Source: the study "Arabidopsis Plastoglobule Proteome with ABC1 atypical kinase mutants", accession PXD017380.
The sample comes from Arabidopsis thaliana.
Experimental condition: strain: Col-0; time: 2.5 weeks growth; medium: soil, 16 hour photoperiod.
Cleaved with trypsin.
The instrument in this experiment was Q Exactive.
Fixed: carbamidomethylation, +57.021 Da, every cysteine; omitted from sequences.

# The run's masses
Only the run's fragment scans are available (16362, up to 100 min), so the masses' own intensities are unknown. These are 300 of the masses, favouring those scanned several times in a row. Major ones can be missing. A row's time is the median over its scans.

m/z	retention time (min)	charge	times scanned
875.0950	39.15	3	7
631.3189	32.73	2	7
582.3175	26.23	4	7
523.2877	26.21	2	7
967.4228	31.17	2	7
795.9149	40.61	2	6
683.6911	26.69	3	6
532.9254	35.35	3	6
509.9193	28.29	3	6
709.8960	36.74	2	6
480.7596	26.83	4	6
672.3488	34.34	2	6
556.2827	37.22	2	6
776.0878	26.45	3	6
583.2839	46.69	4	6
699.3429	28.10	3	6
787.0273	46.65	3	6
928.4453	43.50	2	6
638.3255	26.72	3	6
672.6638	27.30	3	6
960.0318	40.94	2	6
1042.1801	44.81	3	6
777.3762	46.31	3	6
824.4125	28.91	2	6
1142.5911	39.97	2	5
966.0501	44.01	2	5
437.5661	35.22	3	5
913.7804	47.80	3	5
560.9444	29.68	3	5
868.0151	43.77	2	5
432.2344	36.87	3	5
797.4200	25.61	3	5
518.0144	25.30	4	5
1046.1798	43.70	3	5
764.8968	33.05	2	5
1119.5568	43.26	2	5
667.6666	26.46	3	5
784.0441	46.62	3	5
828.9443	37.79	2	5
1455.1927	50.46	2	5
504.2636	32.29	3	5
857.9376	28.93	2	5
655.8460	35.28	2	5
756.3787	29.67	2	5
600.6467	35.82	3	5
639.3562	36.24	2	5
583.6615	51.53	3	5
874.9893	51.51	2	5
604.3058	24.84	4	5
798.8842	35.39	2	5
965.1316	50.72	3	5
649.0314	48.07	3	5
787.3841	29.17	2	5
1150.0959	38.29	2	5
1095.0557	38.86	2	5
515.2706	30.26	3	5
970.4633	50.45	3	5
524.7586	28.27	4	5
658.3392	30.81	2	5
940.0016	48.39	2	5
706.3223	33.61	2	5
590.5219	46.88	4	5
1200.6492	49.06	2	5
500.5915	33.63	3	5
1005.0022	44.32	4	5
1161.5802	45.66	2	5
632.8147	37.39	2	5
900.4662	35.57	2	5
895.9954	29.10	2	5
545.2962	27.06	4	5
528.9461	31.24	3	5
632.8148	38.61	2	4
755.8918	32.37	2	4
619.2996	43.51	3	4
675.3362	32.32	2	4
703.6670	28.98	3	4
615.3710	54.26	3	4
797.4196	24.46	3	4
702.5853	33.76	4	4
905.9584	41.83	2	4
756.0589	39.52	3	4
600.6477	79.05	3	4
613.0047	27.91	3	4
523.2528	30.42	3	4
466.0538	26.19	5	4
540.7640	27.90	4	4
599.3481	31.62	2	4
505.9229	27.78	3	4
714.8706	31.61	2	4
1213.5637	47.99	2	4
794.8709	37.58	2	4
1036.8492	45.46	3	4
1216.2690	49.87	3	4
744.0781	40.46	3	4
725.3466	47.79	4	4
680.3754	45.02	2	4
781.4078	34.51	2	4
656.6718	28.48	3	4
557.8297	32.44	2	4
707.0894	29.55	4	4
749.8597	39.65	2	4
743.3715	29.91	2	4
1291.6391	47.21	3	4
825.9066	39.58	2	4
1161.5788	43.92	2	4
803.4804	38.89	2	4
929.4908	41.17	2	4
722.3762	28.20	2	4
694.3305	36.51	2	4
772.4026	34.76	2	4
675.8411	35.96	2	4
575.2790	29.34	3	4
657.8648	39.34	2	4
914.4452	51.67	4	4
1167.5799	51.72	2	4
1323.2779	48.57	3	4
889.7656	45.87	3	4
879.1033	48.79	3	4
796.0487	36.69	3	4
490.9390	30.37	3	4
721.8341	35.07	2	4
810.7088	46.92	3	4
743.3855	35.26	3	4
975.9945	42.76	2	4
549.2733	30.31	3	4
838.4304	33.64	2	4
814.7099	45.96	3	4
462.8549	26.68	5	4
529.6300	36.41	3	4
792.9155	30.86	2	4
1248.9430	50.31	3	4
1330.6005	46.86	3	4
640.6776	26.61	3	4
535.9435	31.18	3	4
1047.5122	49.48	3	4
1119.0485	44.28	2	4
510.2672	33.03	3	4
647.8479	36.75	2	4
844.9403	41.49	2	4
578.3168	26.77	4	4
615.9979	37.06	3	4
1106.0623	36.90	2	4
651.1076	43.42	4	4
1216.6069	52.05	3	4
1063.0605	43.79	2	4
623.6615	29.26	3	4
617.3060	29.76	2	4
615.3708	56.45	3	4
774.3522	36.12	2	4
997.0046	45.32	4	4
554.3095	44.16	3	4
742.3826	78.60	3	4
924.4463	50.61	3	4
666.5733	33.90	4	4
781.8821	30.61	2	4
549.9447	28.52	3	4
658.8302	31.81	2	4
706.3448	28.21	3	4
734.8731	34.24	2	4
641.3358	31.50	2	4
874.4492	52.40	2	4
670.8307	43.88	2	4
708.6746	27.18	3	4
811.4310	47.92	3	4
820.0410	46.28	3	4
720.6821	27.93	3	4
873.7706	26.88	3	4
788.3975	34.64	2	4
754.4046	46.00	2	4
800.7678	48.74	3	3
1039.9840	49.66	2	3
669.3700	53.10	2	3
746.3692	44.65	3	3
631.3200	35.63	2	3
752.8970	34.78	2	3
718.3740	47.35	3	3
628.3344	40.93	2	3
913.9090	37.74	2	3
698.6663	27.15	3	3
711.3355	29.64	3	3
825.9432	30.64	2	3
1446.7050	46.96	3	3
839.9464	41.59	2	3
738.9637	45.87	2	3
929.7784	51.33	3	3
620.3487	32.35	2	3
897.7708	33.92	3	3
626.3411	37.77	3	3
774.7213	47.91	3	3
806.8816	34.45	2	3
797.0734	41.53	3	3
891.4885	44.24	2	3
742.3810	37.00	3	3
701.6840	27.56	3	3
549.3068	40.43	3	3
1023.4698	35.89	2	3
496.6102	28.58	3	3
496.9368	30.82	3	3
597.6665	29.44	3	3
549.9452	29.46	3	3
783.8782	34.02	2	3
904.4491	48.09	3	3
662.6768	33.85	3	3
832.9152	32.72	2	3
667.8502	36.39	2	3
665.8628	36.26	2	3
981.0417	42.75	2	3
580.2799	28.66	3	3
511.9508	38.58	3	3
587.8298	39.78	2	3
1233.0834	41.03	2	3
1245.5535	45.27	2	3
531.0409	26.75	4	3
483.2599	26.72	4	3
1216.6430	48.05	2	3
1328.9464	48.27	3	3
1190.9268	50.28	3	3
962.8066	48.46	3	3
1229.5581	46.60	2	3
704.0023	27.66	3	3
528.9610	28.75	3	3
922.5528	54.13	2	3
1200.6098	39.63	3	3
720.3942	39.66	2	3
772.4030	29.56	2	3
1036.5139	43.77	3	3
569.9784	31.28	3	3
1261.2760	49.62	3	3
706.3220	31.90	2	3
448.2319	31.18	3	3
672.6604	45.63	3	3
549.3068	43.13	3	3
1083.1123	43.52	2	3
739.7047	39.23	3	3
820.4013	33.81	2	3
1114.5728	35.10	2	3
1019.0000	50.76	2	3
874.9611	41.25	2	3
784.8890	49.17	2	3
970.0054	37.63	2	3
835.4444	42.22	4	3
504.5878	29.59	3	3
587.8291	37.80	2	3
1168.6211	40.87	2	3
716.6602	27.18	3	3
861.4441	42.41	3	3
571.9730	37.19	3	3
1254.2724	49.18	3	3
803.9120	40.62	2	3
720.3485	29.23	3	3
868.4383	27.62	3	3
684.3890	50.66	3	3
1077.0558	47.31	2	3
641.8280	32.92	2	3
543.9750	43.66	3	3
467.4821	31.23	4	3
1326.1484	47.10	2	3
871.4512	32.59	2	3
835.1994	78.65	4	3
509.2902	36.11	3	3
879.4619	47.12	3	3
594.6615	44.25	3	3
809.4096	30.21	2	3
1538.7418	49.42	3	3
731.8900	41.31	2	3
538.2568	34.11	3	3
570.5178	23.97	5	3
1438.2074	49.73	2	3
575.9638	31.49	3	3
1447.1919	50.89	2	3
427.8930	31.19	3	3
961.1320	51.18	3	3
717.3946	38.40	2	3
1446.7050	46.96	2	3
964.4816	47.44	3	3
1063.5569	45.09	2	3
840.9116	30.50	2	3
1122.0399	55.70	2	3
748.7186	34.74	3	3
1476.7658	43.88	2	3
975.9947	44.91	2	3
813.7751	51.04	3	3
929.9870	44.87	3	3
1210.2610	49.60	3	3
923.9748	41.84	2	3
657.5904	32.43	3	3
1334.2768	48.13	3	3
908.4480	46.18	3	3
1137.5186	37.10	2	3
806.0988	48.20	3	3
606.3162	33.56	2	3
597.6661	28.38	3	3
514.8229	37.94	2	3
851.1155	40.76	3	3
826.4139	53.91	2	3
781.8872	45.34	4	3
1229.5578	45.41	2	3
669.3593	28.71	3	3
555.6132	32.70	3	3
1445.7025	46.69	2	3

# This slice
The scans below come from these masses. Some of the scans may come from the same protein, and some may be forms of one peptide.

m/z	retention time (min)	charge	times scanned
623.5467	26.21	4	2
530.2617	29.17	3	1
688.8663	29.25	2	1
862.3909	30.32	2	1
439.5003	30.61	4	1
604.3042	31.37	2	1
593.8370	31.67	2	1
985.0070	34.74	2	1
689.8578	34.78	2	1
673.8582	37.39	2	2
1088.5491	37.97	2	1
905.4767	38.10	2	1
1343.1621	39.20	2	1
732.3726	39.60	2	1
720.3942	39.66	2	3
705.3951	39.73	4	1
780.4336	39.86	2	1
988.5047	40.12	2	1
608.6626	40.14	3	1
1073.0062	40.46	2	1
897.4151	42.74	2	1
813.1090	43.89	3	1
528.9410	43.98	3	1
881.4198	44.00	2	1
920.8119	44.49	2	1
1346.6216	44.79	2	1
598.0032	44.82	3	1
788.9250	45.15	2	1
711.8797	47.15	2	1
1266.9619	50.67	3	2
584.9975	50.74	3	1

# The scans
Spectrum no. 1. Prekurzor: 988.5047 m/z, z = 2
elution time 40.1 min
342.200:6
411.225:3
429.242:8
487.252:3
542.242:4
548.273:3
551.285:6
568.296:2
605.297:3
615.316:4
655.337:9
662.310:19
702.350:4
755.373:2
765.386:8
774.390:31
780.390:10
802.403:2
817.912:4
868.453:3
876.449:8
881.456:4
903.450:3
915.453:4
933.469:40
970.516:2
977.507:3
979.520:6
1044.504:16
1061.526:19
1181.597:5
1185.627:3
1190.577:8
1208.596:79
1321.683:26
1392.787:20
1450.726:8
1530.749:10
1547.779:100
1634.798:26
Interpretation: IDISPEIFQGTINQESGK
Confidence: 0.99
Source protein: Uncharacterized protein (At5g62140, A0A654GDA3)
Peak identities:
b3: 342.200
b4-H2O: 411.225
b4: 429.242
y5: 548.273
int. PEIFQ: 615.316
b6: 655.337
y6: 662.310
y14-H2O 2+: 765.386
y14 2+: 774.390
y15 2+: 817.912
y8: 876.449
y9-H2O: 915.453
y9: 933.469
precursor-H2O 2+: 979.520
y10-NH3: 1044.504
y10: 1061.526
y11-H2O: 1190.577
y11: 1208.596
y12: 1321.683
y13: 1450.726
y14-NH3: 1530.749
y14: 1547.779
y15: 1634.798

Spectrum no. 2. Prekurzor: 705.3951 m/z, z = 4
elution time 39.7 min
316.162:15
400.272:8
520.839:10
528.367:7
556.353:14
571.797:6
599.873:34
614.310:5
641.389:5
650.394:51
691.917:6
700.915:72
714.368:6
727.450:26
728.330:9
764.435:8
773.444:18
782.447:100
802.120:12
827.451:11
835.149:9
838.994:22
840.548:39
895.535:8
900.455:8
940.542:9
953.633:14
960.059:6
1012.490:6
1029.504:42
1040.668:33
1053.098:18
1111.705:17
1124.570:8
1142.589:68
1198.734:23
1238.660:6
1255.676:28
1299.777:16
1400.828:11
Interpretation: SDLVNGKWELIYTTSASILQAKKPR
Confidence: 0.99
Source protein: Probable plastid-lipid-associated protein 4, chloroplastic (PAP4, Q9LU85)
Peak identities:
y3: 400.272
y9 2+: 520.839
y4: 528.367
y10 2+: 556.353
b10 2+: 571.797
y11 2+: 599.873
y12-H2O 2+: 641.389
y12 2+: 650.394
y13-H2O 2+: 691.917
y13 2+: 700.915
b7: 714.368
y6: 727.450
y14-H2O 2+: 773.444
y14 2+: 782.447
y21 3+: 802.120
y22 3+: 835.149
y15 2+: 838.994
y7: 840.548
y16 2+: 895.535
b8: 900.455
y8: 953.633
y17 2+: 960.059
b9-NH3: 1012.490
b9: 1029.504
y9: 1040.668
y18 2+: 1053.098
y10: 1111.705
b10-H2O: 1124.570
b10: 1142.589
y11: 1198.734
b11-NH3: 1238.660
b11: 1255.676
y12: 1299.777
y13: 1400.828

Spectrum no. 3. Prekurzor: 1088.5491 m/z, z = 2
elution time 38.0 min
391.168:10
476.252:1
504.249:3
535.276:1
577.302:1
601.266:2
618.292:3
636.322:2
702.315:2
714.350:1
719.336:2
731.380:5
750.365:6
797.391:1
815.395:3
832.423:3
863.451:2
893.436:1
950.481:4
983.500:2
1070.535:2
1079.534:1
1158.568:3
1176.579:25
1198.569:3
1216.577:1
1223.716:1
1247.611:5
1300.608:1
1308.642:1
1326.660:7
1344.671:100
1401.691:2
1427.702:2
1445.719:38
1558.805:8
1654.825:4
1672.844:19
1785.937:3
Interpretation: DQFINLTPAPESINTTSAEK
Confidence: 0.99
Source protein: Protein CHLORORESPIRATORY REDUCTION 41, chloroplastic (CRR41, Q9C685)
Peak identities:
b3: 391.168
a4: 476.252
b4: 504.249
y5: 535.276
b5-NH3: 601.266
b5: 618.292
y6: 636.322
b6-NH3: 714.350
b6: 731.380
y7: 750.365
b7-NH3: 815.395
b7: 832.423
y8: 863.451
y9: 950.481
b9-NH3: 983.500
y10: 1079.534
y11-H2O: 1158.568
y11: 1176.579
y12: 1247.611
y13-H2O: 1326.660
y13: 1344.671
y14-H2O: 1427.702
y14: 1445.719
y15: 1558.805
y16-H2O: 1654.825
y16: 1672.844
y17: 1785.937

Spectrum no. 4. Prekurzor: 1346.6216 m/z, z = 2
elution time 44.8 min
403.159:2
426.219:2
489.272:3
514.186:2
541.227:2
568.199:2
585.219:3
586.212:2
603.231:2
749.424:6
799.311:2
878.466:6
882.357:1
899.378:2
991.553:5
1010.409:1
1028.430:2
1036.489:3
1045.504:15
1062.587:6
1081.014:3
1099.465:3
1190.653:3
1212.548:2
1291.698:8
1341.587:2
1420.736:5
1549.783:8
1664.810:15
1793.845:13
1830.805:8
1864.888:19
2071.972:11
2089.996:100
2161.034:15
Interpretation: NSNSEAPQAEDEETQALEFLNDIK
Confidence: 0.99
Source protein: Protein CURVATURE THYLAKOID 1D, chloroplastic (CURT1D, Q8LDD3)
Peak identities:
b4: 403.159
y4: 489.272
b5-H2O: 514.186
int. PQAED: 541.227
b6-H2O: 585.219
b6-NH3: 586.212
b6: 603.231
y6: 749.424
y7: 878.466
b9-NH3: 882.357
b9: 899.378
y8: 991.553
b10-H2O: 1010.409
b10: 1028.430
y18-H2O 2+: 1036.489
y18 2+: 1045.504
y9: 1062.587
y19 2+: 1081.014
y10: 1190.653
y11: 1291.698
y12: 1420.736
y13: 1549.783
y14: 1664.810
y15: 1793.845
y16: 1864.888
y18-H2O: 2071.972
y18: 2089.996
y19: 2161.034

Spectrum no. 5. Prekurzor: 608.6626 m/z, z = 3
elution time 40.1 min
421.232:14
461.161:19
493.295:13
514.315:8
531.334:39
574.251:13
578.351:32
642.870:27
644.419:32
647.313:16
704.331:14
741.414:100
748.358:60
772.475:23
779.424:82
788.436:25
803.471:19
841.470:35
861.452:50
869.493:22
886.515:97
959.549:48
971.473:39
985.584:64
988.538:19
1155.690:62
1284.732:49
Interpretation: TFQYEGLVNQIIDRK
Confidence: 0.99
Source protein: Small ribosomal subunit protein uS4c (rps4, P56799)
Peak identities:
y8 2+: 493.295
y4: 531.334
y10 2+: 578.351
y11 2+: 642.870
y5: 644.419
y6: 772.475
y13-H2O 2+: 779.424
y13 2+: 788.436
y7-NH3: 869.493
y7: 886.515
y8: 985.584
y10: 1155.690
y11: 1284.732

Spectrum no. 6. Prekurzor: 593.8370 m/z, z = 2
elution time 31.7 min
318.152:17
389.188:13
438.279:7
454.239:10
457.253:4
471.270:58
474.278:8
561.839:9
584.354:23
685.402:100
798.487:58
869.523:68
Interpretation: LGM[Oxidation]ALTIPQAR
Confidence: 0.99
Source protein: Small ribosomal subunit protein uS4c (rps4, P56799)
Peak identities:
b3: 318.152
b4: 389.188
y4-NH3: 454.239
y4: 471.270
precursor-CH4SO 2+: 561.839
y5: 584.354
y6: 685.402
y7: 798.487
y8: 869.523

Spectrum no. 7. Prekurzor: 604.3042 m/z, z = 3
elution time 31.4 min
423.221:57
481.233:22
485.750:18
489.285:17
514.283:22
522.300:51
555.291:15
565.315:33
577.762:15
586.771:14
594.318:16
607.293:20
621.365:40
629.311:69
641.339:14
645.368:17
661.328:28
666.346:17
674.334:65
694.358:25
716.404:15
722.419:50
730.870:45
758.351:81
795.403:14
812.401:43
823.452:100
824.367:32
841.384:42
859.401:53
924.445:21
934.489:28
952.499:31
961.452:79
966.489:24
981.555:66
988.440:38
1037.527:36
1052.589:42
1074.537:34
Interpretation: M[Oxidation]RPLDETETTVVFEK
Confidence: 0.99
Source protein: 60S ribosome subunit biogenesis protein NIP7 homolog (AXX17_At4g18460, A0A178UZN8)
Peak identities:
y3: 423.221
b4: 514.283
y4: 522.300
y14 3+: 555.291
b5-CH4SO: 565.315
b10-H2O 2+: 586.771
y5: 621.365
b5: 629.311
b6-CH4SO: 694.358
y6: 722.419
b6: 758.351
b7-CH4SO: 795.403
y7: 823.452
b7-H2O: 841.384
b7: 859.401
b8-CH4SO: 924.445
y8-H2O: 934.489
y8: 952.499
b8: 988.440

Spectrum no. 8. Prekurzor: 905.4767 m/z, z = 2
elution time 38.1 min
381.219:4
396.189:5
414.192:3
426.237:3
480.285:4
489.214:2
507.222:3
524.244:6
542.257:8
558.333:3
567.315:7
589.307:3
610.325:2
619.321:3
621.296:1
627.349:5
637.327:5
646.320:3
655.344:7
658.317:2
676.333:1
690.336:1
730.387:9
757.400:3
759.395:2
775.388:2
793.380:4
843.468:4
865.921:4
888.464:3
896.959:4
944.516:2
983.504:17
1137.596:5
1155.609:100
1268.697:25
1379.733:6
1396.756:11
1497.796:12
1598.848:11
Interpretation: PNTTQLPNTLYSVSFK
Confidence: 0.99
Source protein: Uncharacterized protein (At5g62140, A0A654GDA3)
Peak identities:
y3: 381.219
b4-H2O: 396.189
int. LPNT: 426.237
y4: 480.285
b5-H2O: 524.244
b5: 542.257
y5: 567.315
a6: 627.349
b6-H2O: 637.327
b6: 655.344
int. PNTLYS: 676.333
y6: 730.387
y7: 843.468
precursor-NH3 2+: 896.959
y8: 944.516
y10-H2O: 1137.596
y10: 1155.609
y11: 1268.697
y12-NH3: 1379.733
y12: 1396.756
y13: 1497.796
y14: 1598.848

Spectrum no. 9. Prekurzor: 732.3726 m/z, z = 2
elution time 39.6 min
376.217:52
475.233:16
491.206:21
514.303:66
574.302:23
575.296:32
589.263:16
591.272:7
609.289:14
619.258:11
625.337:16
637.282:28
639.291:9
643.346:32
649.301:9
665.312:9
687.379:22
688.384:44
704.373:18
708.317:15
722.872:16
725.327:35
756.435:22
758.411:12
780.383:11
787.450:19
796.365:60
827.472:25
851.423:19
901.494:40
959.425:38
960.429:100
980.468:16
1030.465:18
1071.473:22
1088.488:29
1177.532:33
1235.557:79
Interpretation: QELLEAIEPLER + an aluminium ion in place of three protons (+23.958 Da) (site open)
Confidence: 0.40
Source protein: Probable plastid-lipid-associated protein 4, chloroplastic (PAP4, Q9LU85), if the peptide is right
Peak identities:
y4: 514.303
a5: 609.289
y5-H2O: 625.337
b5: 637.282
y5: 643.346
b6: 708.317
y6: 756.435
y7: 827.472
y8: 980.468
b9-NH3: 1030.465

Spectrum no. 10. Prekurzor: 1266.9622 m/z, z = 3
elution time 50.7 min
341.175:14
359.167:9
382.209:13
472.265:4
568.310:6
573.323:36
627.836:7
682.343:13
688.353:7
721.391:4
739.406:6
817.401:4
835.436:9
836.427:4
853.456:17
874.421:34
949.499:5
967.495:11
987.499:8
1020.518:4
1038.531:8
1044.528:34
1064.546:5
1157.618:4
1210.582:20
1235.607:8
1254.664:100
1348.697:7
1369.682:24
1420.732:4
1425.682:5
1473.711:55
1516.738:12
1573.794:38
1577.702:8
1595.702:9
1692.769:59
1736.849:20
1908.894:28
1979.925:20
Interpretation: ATWLPGLNPPPYLDGNLAGDYGFDPLGLGEDPESLK
Confidence: 0.90
Source protein: Photosystem I chlorophyll a/b-binding protein 5, chloroplastic (LHCA5, Q9C639)
Peak identities:
b3: 359.167
int. PGLN: 382.209
y5: 573.323
y12 2+: 627.836
y6: 688.353
b7-H2O: 721.391
b7: 739.406
y7: 817.401
b8-H2O: 835.436
b8-NH3: 836.427
b8: 853.456
y8: 874.421
y9: 987.499
y10: 1044.528
y11: 1157.618
y12: 1254.664
y13: 1369.682
y28 2+: 1473.711
y14: 1516.738
y15: 1573.794
y16: 1736.849
y18: 1908.894
y19: 1979.925

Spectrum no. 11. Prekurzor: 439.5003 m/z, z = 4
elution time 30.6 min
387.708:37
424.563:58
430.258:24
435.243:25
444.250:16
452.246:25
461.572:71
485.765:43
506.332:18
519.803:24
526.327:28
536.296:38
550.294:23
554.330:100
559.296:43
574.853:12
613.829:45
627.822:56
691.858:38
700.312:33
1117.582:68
Interpretation: LRFHYGLTEHQLLK
Confidence: 0.99
Source protein: Small ribosomal subunit protein uS4c (rps4, P56799)
Peak identities:
b6 2+: 387.708
precursor-NH3 4+: 435.243
b7 2+: 444.250
b11 3+: 461.572
b8-H2O 2+: 485.765
y9 2+: 519.803
a4: 526.327
b9-H2O 2+: 550.294
b4: 554.330
b9 2+: 559.296
b10 2+: 627.822
b11 2+: 691.858
b9: 1117.582

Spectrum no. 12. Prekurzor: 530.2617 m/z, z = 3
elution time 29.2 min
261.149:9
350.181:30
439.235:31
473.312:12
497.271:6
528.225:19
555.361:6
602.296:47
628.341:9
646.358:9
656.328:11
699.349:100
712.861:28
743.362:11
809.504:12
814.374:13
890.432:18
Interpretation: FSKPSVEDPYYTR
Confidence: 0.90
Source protein: Chloroplastic import inner membrane translocase subunit HP30-2 (HP30-2, Q9FLT9)
Peak identities:
y5 2+: 350.181
y3: 439.235
y4: 602.296
b6-H2O: 628.341
b6: 646.358
y5: 699.349
y6: 814.374
b8: 890.432

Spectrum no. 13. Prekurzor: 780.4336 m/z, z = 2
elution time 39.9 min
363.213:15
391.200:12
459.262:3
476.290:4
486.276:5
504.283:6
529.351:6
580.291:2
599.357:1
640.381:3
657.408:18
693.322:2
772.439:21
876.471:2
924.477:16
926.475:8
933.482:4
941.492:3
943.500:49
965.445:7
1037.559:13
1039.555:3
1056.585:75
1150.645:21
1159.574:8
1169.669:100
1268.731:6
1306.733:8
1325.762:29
Interpretation: unassigned

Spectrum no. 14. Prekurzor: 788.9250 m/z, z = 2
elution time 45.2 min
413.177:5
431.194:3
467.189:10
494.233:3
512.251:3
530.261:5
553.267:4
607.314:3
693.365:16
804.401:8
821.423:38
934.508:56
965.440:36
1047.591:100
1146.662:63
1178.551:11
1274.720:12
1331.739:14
Interpretation: GSTGQVLLQLLEM[Dioxidation]R
Confidence: 0.85
Source protein: Small ribosomal subunit protein uS4c (rps4, P56799)
Peak identities:
b5-H2O: 413.177
b5: 431.194
b6-H2O: 512.251
b6: 530.261
y5: 693.365
y6-NH3: 804.401
y6: 821.423
y7: 934.508
y8: 1047.591
y9: 1146.662
y10: 1274.720
y11: 1331.739

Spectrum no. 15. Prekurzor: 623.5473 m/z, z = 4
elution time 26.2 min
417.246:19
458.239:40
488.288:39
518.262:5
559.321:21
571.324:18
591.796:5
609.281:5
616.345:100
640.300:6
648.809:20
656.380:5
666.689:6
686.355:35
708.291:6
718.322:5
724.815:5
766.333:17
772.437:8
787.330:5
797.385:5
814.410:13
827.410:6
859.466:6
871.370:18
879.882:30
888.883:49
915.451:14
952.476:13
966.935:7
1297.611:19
Interpretation: ANEGNNVDTGHHGEVTSGVGAAIER
Confidence: 0.90
Source protein: Complex I assembly factor TIMMDC1, mitochondrial (MJH22.6, Q84K84)
Peak identities:
y3: 417.246
y4: 488.288
y5: 559.321
y6: 616.345
b14-NH3 2+: 708.291
b15 2+: 766.333
y8: 772.437
y9: 859.466
b18-H2O 2+: 879.882
b18 2+: 888.883
b20 2+: 966.935

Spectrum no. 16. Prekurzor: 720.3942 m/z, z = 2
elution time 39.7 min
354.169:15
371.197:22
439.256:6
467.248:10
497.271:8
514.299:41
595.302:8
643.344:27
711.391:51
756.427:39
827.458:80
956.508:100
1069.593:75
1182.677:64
Interpretation: QELLEAIEPLER
Confidence: 0.99
Source protein: Probable plastid-lipid-associated protein 4, chloroplastic (PAP4, Q9LU85)
Peak identities:
b3-NH3: 354.169
b3: 371.197
b4-NH3: 467.248
y4-NH3: 497.271
y4: 514.299
y5: 643.344
precursor-H2O 2+: 711.391
y6: 756.427
y7: 827.458
y8: 956.508
y9: 1069.593
y10: 1182.677

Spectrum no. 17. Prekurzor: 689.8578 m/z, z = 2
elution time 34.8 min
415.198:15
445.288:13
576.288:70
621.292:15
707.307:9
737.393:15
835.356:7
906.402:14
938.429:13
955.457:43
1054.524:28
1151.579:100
Interpretation: NLPVW[Dioxidation]YEAGAVK
Confidence: 0.40
Source protein: Photosystem I chlorophyll a/b-binding protein 5, chloroplastic (LHCA5, Q9C639), if the peptide is right
Peak identities:
int. PVW[Dioxidation]: 415.198
y10 2+: 576.288
int. PVW[Dioxidation]YE: 707.307
y7: 737.393
y8-NH3: 938.429
y8: 955.457
y9: 1054.524
y10: 1151.579

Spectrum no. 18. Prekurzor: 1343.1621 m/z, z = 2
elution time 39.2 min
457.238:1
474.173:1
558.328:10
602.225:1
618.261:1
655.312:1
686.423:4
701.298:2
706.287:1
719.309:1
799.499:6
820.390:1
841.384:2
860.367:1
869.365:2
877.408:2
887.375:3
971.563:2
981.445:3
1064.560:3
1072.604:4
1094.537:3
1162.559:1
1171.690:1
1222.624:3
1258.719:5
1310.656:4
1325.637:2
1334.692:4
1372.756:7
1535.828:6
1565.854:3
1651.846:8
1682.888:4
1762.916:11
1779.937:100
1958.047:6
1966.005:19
Interpretation: VQNM[Oxidation]ETWPFYNSVTGDIKPLNSK isolated at M+1
Confidence: 0.99
Source protein: Probable plastid-lipid-associated protein 4, chloroplastic (PAP4, Q9LU85)
Peak identities:
y5: 558.328
b5: 618.261
b6-CH4SO: 655.312
y6: 686.423
b6-H2O: 701.298
b6: 719.309
y7: 799.499
b7-H2O: 887.375
y9: 971.563
y10: 1072.604
y11: 1171.690
y12: 1258.719
y13: 1372.756
y14: 1535.828
y15: 1682.888
y16-NH3: 1762.916
y16: 1779.937
y17: 1966.005

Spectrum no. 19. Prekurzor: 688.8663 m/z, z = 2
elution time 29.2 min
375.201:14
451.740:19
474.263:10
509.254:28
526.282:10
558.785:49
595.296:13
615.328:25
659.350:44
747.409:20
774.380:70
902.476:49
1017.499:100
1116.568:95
Interpretation: FLVDKDGNVVDR
Confidence: 0.99
Source protein: Probable phospholipid hydroperoxide glutathione peroxidase 6, mitochondrial (GPX6, O48646)
Peak identities:
y8 2+: 451.740
y9 2+: 509.254
y10 2+: 558.785
y11 2+: 615.328
y6: 659.350
y7: 774.380
y8: 902.476
y9: 1017.499
y10: 1116.568

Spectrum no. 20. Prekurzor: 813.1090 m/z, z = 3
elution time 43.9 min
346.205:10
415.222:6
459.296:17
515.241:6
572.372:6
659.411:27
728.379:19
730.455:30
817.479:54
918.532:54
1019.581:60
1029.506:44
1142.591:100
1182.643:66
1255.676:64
Relative to scan 2, the neutral mass is about 381.25 Da lighter. The peaks in common include scan 2's b9, b10 and b11. Moved by the same mass: scan 2's y7 to 459.296 (y4 here), y9 to 659.411 (y6 here), y10 to 730.455 (y7 here), y11 to 817.479 (y8 here), y12 to 918.532 (y9 here).
Interpretation: SDLVNGKWELIYTTSASILQAK
Confidence: 0.99
Source protein: Probable plastid-lipid-associated protein 4, chloroplastic (PAP4, Q9LU85)
Peak identities:
b4: 415.222
y4: 459.296
y6: 659.411
y7: 730.455
y8: 817.479
y9: 918.532
y10: 1019.581
b9: 1029.506
b10: 1142.591
y11: 1182.643
b11: 1255.676

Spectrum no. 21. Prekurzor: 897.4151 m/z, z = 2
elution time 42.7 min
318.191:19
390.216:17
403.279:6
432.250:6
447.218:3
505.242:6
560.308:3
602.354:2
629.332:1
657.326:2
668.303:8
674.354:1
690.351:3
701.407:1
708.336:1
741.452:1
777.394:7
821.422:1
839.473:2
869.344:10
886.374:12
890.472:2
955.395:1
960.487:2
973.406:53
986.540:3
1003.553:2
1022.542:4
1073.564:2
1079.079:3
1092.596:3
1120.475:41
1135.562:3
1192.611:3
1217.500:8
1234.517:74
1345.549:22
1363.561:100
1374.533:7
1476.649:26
Interpretation: LGFIENFSW[Dioxidation]YDAGSR
Confidence: 0.90
Source protein: Photosystem I chlorophyll a/b-binding protein 6, chloroplastic (LHCA6, Q8LCQ4)
Peak identities:
y4: 390.216
y5: 505.242
b5: 560.308
b6-NH3: 657.326
y6: 668.303
b6: 674.354
b7: 821.422
y7-NH3: 869.344
y7: 886.374
y8-H2O: 955.395
y8: 973.406
y9: 1120.475
y10-NH3: 1217.500
y10: 1234.517
y11-H2O: 1345.549
y11: 1363.561
y12: 1476.649

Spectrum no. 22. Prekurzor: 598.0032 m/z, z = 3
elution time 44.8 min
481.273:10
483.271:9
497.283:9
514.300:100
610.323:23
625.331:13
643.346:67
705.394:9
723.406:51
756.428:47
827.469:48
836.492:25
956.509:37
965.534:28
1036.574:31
Against scan 16, this peptide measures about 352.21 Da heavier. The peaks in common include that scan's y4, y5, y6, y7 and y8. Moved by the same mass: that scan's b3 to 723.406 (b6 here).
Interpretation: [Gln->pyro-Glu]-QLKQELLEAIEPLER
Confidence: 0.99
Source protein: Probable plastid-lipid-associated protein 4, chloroplastic (PAP4, Q9LU85)
Peak identities:
b8 2+: 483.271
y4: 514.300
b5: 610.323
y5-H2O: 625.331
y5: 643.346
b6-H2O: 705.394
b6: 723.406
y6: 756.428
y7: 827.469
b7: 836.492
y8: 956.509
b8: 965.534
b9: 1036.574

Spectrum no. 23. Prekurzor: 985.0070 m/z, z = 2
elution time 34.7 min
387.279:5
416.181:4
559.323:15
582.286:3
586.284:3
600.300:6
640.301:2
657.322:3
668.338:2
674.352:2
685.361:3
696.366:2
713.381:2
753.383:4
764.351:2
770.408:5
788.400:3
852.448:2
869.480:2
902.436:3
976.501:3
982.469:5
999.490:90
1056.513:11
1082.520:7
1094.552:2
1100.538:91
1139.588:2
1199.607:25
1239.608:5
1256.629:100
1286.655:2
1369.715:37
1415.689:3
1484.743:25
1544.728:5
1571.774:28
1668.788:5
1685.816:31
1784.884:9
Interpretation: AIVNSDLGVTPNNDGDVIR
Confidence: 0.99
Source protein: Ribosome-recycling factor, chloroplastic (RRF, Q9M1X0)
Peak identities:
int. VNSD: 416.181
y5: 559.323
b6-H2O: 582.286
b6: 600.300
y6-NH3: 657.322
y6: 674.352
y13 2+: 685.361
b7-NH3: 696.366
b7: 713.381
b8-NH3: 753.383
b8: 770.408
y7: 788.400
b9-NH3: 852.448
b9: 869.480
y8: 902.436
precursor-NH3 2+: 976.501
y9-NH3: 982.469
y9: 999.490
y10-H2O: 1082.520
y10: 1100.538
y11: 1199.607
y12-NH3: 1239.608
y12: 1256.629
y13: 1369.715
y14: 1484.743
y15: 1571.774
y16-NH3: 1668.788
y16: 1685.816
y17: 1784.884

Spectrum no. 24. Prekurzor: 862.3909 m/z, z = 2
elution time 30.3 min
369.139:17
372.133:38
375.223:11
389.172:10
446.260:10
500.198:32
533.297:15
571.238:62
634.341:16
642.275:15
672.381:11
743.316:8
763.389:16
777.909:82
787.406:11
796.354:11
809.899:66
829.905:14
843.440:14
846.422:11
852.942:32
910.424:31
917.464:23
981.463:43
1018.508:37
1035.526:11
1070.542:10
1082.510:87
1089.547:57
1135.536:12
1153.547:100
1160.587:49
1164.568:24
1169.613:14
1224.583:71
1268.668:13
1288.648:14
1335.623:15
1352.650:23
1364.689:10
Interpretation: [Acetyl]-AEEQAATAM[Oxidation]ETSAVEK
Confidence: 0.99
Source protein: AT3G11930 protein (At3g11930, B9DG73)
Peak identities:
b3: 372.133
y3: 375.223
y4: 446.260
b4: 500.198
y5: 533.297
b5: 571.238
y6: 634.341
b6: 642.275
b7: 743.316
y7: 763.389
b8-H2O: 796.354
y8-CH4SO: 846.422
y8: 910.424
y9-CH4SO: 917.464
y9: 981.463
y10-CH4SO: 1018.508
y10: 1082.510
y11-CH4SO: 1089.547
y11-H2O: 1135.536
y11: 1153.547
y12-CH4SO: 1160.587
y12: 1224.583
y13-CH4SO: 1288.648
y13-NH3: 1335.623
y13: 1352.650

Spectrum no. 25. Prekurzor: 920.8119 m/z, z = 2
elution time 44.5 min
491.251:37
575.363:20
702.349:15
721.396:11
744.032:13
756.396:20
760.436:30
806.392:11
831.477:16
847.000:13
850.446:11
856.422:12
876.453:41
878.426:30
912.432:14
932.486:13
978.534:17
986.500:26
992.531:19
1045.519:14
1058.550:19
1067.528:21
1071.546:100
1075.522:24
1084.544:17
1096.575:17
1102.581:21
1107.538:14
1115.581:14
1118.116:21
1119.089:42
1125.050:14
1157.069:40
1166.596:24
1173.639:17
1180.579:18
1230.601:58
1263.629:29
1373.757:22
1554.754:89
Interpretation: none found

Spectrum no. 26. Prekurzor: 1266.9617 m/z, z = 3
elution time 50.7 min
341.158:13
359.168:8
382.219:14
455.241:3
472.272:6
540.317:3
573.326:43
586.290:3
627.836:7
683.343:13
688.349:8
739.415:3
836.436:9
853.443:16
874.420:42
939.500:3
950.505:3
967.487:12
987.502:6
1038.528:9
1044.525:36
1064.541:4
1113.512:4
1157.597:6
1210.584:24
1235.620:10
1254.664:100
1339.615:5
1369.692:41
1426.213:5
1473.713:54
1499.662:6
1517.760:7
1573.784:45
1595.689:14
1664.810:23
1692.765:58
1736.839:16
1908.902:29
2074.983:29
Same precursor as scan 10 and at about the same time. Shared peaks include scan 10's y11, y12, y12 2+, y13, y15, y16, y18 and y28 2+.
Interpretation: ATWLPGLNPPPYLDGNLAGDYGFDPLGLGEDPESLK
Confidence: 0.90
Source protein: Photosystem I chlorophyll a/b-binding protein 5, chloroplastic (LHCA5, Q9C639)
Peak identities:
b3-H2O: 341.158
b3: 359.168
y5: 573.326
int. PPYLD: 586.290
y12 2+: 627.836
int. PPPYLD: 683.343
y6: 688.349
b7: 739.415
b8-NH3: 836.436
y8: 874.420
b9: 950.505
y9: 987.502
y10: 1044.525
y11: 1157.597
y12: 1254.664
y13: 1369.692
y28 2+: 1473.713
b14-H2O: 1517.760
y15: 1573.784
y16: 1736.839
y18: 1908.902
y20-H2O: 2074.983

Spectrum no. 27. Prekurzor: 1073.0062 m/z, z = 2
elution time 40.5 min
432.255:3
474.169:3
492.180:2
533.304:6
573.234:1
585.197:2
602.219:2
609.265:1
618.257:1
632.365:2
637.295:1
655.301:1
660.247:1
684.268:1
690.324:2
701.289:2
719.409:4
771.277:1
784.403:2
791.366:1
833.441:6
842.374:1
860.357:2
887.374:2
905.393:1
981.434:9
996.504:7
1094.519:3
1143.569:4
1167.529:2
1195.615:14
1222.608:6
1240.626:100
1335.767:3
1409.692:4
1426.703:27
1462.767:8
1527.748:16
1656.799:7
Interpretation: VQNM[Oxidation]ETWPFYNSVTGDIK
Confidence: 0.90
Source protein: Probable plastid-lipid-associated protein 4, chloroplastic (PAP4, Q9LU85)
Peak identities:
int. NM[Oxidation]ET: 492.180
int. PFYNS: 609.265
b5: 618.257
y6: 632.365
b6-H2O: 701.289
y8: 833.441
b7-H2O: 887.374
b7: 905.393
y9: 996.504
y10: 1143.569
y11-H2O: 1222.608
y11: 1240.626
y12-NH3: 1409.692
y12: 1426.703
y13: 1527.748
y14: 1656.799

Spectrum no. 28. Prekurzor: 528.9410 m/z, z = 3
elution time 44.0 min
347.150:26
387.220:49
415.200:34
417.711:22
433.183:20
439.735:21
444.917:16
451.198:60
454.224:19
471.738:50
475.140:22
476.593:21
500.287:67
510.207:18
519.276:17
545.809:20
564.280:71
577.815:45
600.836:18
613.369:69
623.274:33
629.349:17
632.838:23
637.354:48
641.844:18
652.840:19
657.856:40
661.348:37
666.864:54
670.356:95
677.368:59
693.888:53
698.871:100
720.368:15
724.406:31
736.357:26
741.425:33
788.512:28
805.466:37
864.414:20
Interpretation: no reliable match

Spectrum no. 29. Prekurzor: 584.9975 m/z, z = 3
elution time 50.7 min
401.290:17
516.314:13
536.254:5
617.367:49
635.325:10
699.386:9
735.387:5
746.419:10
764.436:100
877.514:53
Interpretation: FAM[Oxidation]LGVAGILFTDLLR
Confidence: 0.90
Source protein: Photosystem I chlorophyll a/b-binding protein 5, chloroplastic (LHCA5, Q9C639)
Peak identities:
y3: 401.290
y4: 516.314
b5: 536.254
y5: 617.367
b6: 635.325
b8-CH4SO: 699.386
y6-H2O: 746.419
y6: 764.436
y7: 877.514

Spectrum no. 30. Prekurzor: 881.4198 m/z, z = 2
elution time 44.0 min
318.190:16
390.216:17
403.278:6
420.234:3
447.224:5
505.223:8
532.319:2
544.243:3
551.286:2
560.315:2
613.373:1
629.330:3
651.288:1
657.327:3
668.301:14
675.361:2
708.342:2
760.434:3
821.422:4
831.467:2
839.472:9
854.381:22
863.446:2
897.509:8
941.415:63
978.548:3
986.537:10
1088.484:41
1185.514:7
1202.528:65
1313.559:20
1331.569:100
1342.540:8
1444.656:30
Relative to scan 21, this peptide measures about 31.99 Da lighter. Recurring here: that scan's b5, b7 and y6. Shifted by that mass: scan 21's y7 to 854.381, y8 to 941.415, y9 to 1088.484, y10 to 1202.528, y11 to 1331.569.
Interpretation: LGFIENFSWYDAGSR
Confidence: 0.99
Source protein: Photosystem I chlorophyll a/b-binding protein 6, chloroplastic (LHCA6, Q8LCQ4)
Peak identities:
int. GFIE: 447.224
a5: 532.319
b5: 560.315
b6-NH3: 657.327
y6: 668.301
b7: 821.422
y7: 854.381
y8: 941.415
y9: 1088.484
y10: 1202.528
y11-H2O: 1313.559
y11: 1331.569
y12: 1444.656

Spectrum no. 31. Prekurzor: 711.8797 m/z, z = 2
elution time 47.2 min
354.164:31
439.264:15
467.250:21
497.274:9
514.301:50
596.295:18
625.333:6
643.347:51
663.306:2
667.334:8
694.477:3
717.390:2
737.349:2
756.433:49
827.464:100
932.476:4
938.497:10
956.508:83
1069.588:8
Compared with scan 16, the neutral mass is about 17.03 Da lighter. Recurring here: that scan's y4, y5, y6, y7, y8 and y9. Moved by the same mass: scan 16's b3 to 354.164.
Interpretation: [Gln->pyro-Glu]-QELLEAIEPLER
Confidence: 0.99
Source protein: Probable plastid-lipid-associated protein 4, chloroplastic (PAP4, Q9LU85)
Peak identities:
b3: 354.164
b4: 467.250
y4-NH3: 497.274
y4: 514.301
b5: 596.295
y5-H2O: 625.333
y5: 643.347
b6: 667.334
y6: 756.433
y7: 827.464
y8-H2O: 938.497
y8: 956.508
y9: 1069.588

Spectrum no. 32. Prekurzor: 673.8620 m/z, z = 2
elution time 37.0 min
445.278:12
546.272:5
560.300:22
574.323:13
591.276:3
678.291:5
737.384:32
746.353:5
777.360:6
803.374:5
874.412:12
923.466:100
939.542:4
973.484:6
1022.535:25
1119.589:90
Interpretation: NLPVWYEAGAVK
Confidence: 0.99
Source protein: Photosystem I chlorophyll a/b-binding protein 5, chloroplastic (LHCA5, Q9C639)
Peak identities:
y5: 445.278
int. PVWY: 546.272
y10 2+: 560.300
y6: 574.323
y7: 737.384
int. PVWYEA: 746.353
y8: 923.466
b8: 973.484
y9: 1022.535
y10: 1119.589

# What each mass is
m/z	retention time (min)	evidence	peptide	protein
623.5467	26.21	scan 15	ANEGNNVDTGHHGEVTSGVGAAIER	MJH22.6
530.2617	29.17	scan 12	FSKPSVEDPYYTR	HP30-2
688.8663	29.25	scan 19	FLVDKDGNVVDR	GPX6
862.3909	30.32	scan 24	[Acetyl]-AEEQAATAM[Oxidation]ETSAVEK	AT3G11930 protein (B9DG73)
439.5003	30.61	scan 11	LRFHYGLTEHQLLK	rps4
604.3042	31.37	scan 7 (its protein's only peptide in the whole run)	M[Oxidation]RPLDETETTVVFEK	60S ribosome subunit biogenesis protein NIP7 homolog (A0A178UZN8) (rests on one peptide)
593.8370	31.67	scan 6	LGM[Oxidation]ALTIPQAR	rps4
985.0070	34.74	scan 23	AIVNSDLGVTPNNDGDVIR	RRF
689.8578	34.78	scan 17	NLPVW[Dioxidation]YEAGAVK (only a guess)	LHCA5, if the peptide is right
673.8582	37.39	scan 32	NLPVWYEAGAVK	LHCA5
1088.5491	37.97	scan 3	DQFINLTPAPESINTTSAEK	CRR41
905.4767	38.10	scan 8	PNTTQLPNTLYSVSFK	Uncharacterized protein (A0A654GDA3)
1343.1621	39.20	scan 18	VQNM[Oxidation]ETWPFYNSVTGDIKPLNSK isolated at M+1	PAP4
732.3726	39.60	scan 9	QELLEAIEPLER and an aluminium ion in place of three protons (+23.958 Da), position not fixed by the fragments (only a guess)	PAP4, if the peptide is right
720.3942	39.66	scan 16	QELLEAIEPLER	PAP4
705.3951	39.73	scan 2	SDLVNGKWELIYTTSASILQAKKPR	PAP4
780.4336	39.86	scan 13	unknown	-
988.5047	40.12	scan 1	IDISPEIFQGTINQESGK	Uncharacterized protein (A0A654GDA3)
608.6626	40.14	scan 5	TFQYEGLVNQIIDRK	rps4
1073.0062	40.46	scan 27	VQNM[Oxidation]ETWPFYNSVTGDIK	PAP4
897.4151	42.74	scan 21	LGFIENFSW[Dioxidation]YDAGSR	LHCA6
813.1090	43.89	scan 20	SDLVNGKWELIYTTSASILQAK	PAP4
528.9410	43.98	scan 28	unknown	-
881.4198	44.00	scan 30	LGFIENFSWYDAGSR	LHCA6
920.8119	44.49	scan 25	unknown	-
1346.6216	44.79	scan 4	NSNSEAPQAEDEETQALEFLNDIK	CURT1D
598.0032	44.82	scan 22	[Gln->pyro-Glu]-QLKQELLEAIEPLER	PAP4
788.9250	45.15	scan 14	GSTGQVLLQLLEM[Dioxidation]R	rps4
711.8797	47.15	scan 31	[Gln->pyro-Glu]-QELLEAIEPLER	PAP4
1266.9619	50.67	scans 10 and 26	ATWLPGLNPPPYLDGNLAGDYGFDPLGLGEDPESLK	LHCA5
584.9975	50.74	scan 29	FAM[Oxidation]LGVAGILFTDLLR	LHCA5

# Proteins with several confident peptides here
- Scans 1 and 8: 2 peptides of Uncharacterized protein (At5g62140, A0A654GDA3). These scans cover residues 42-57 and 131-148 of its 241 residues.
- Scans 2, 16, 18, 20, 22, 27 and 31: 6 peptides of Probable plastid-lipid-associated protein 4, chloroplastic (PAP4, Q9LU85). These scans cover residues 73-87, 118-142 and 160-182 of its 242 residues. Scan 9 may belong here too.
- Scans 5, 6, 11 and 14: 4 peptides of Small ribosomal subunit protein uS4c (rps4, P56799). These scans cover residues 54-67, 77-90, 98-108 and 168-182 of its 201 residues.
- Scans 10, 26, 29 and 32: 3 peptides of Photosystem I chlorophyll a/b-binding protein 5, chloroplastic (LHCA5, Q9C639). These scans cover residues 47-82, 94-109 and 115-126 of its 256 residues. Scan 17 may belong here too.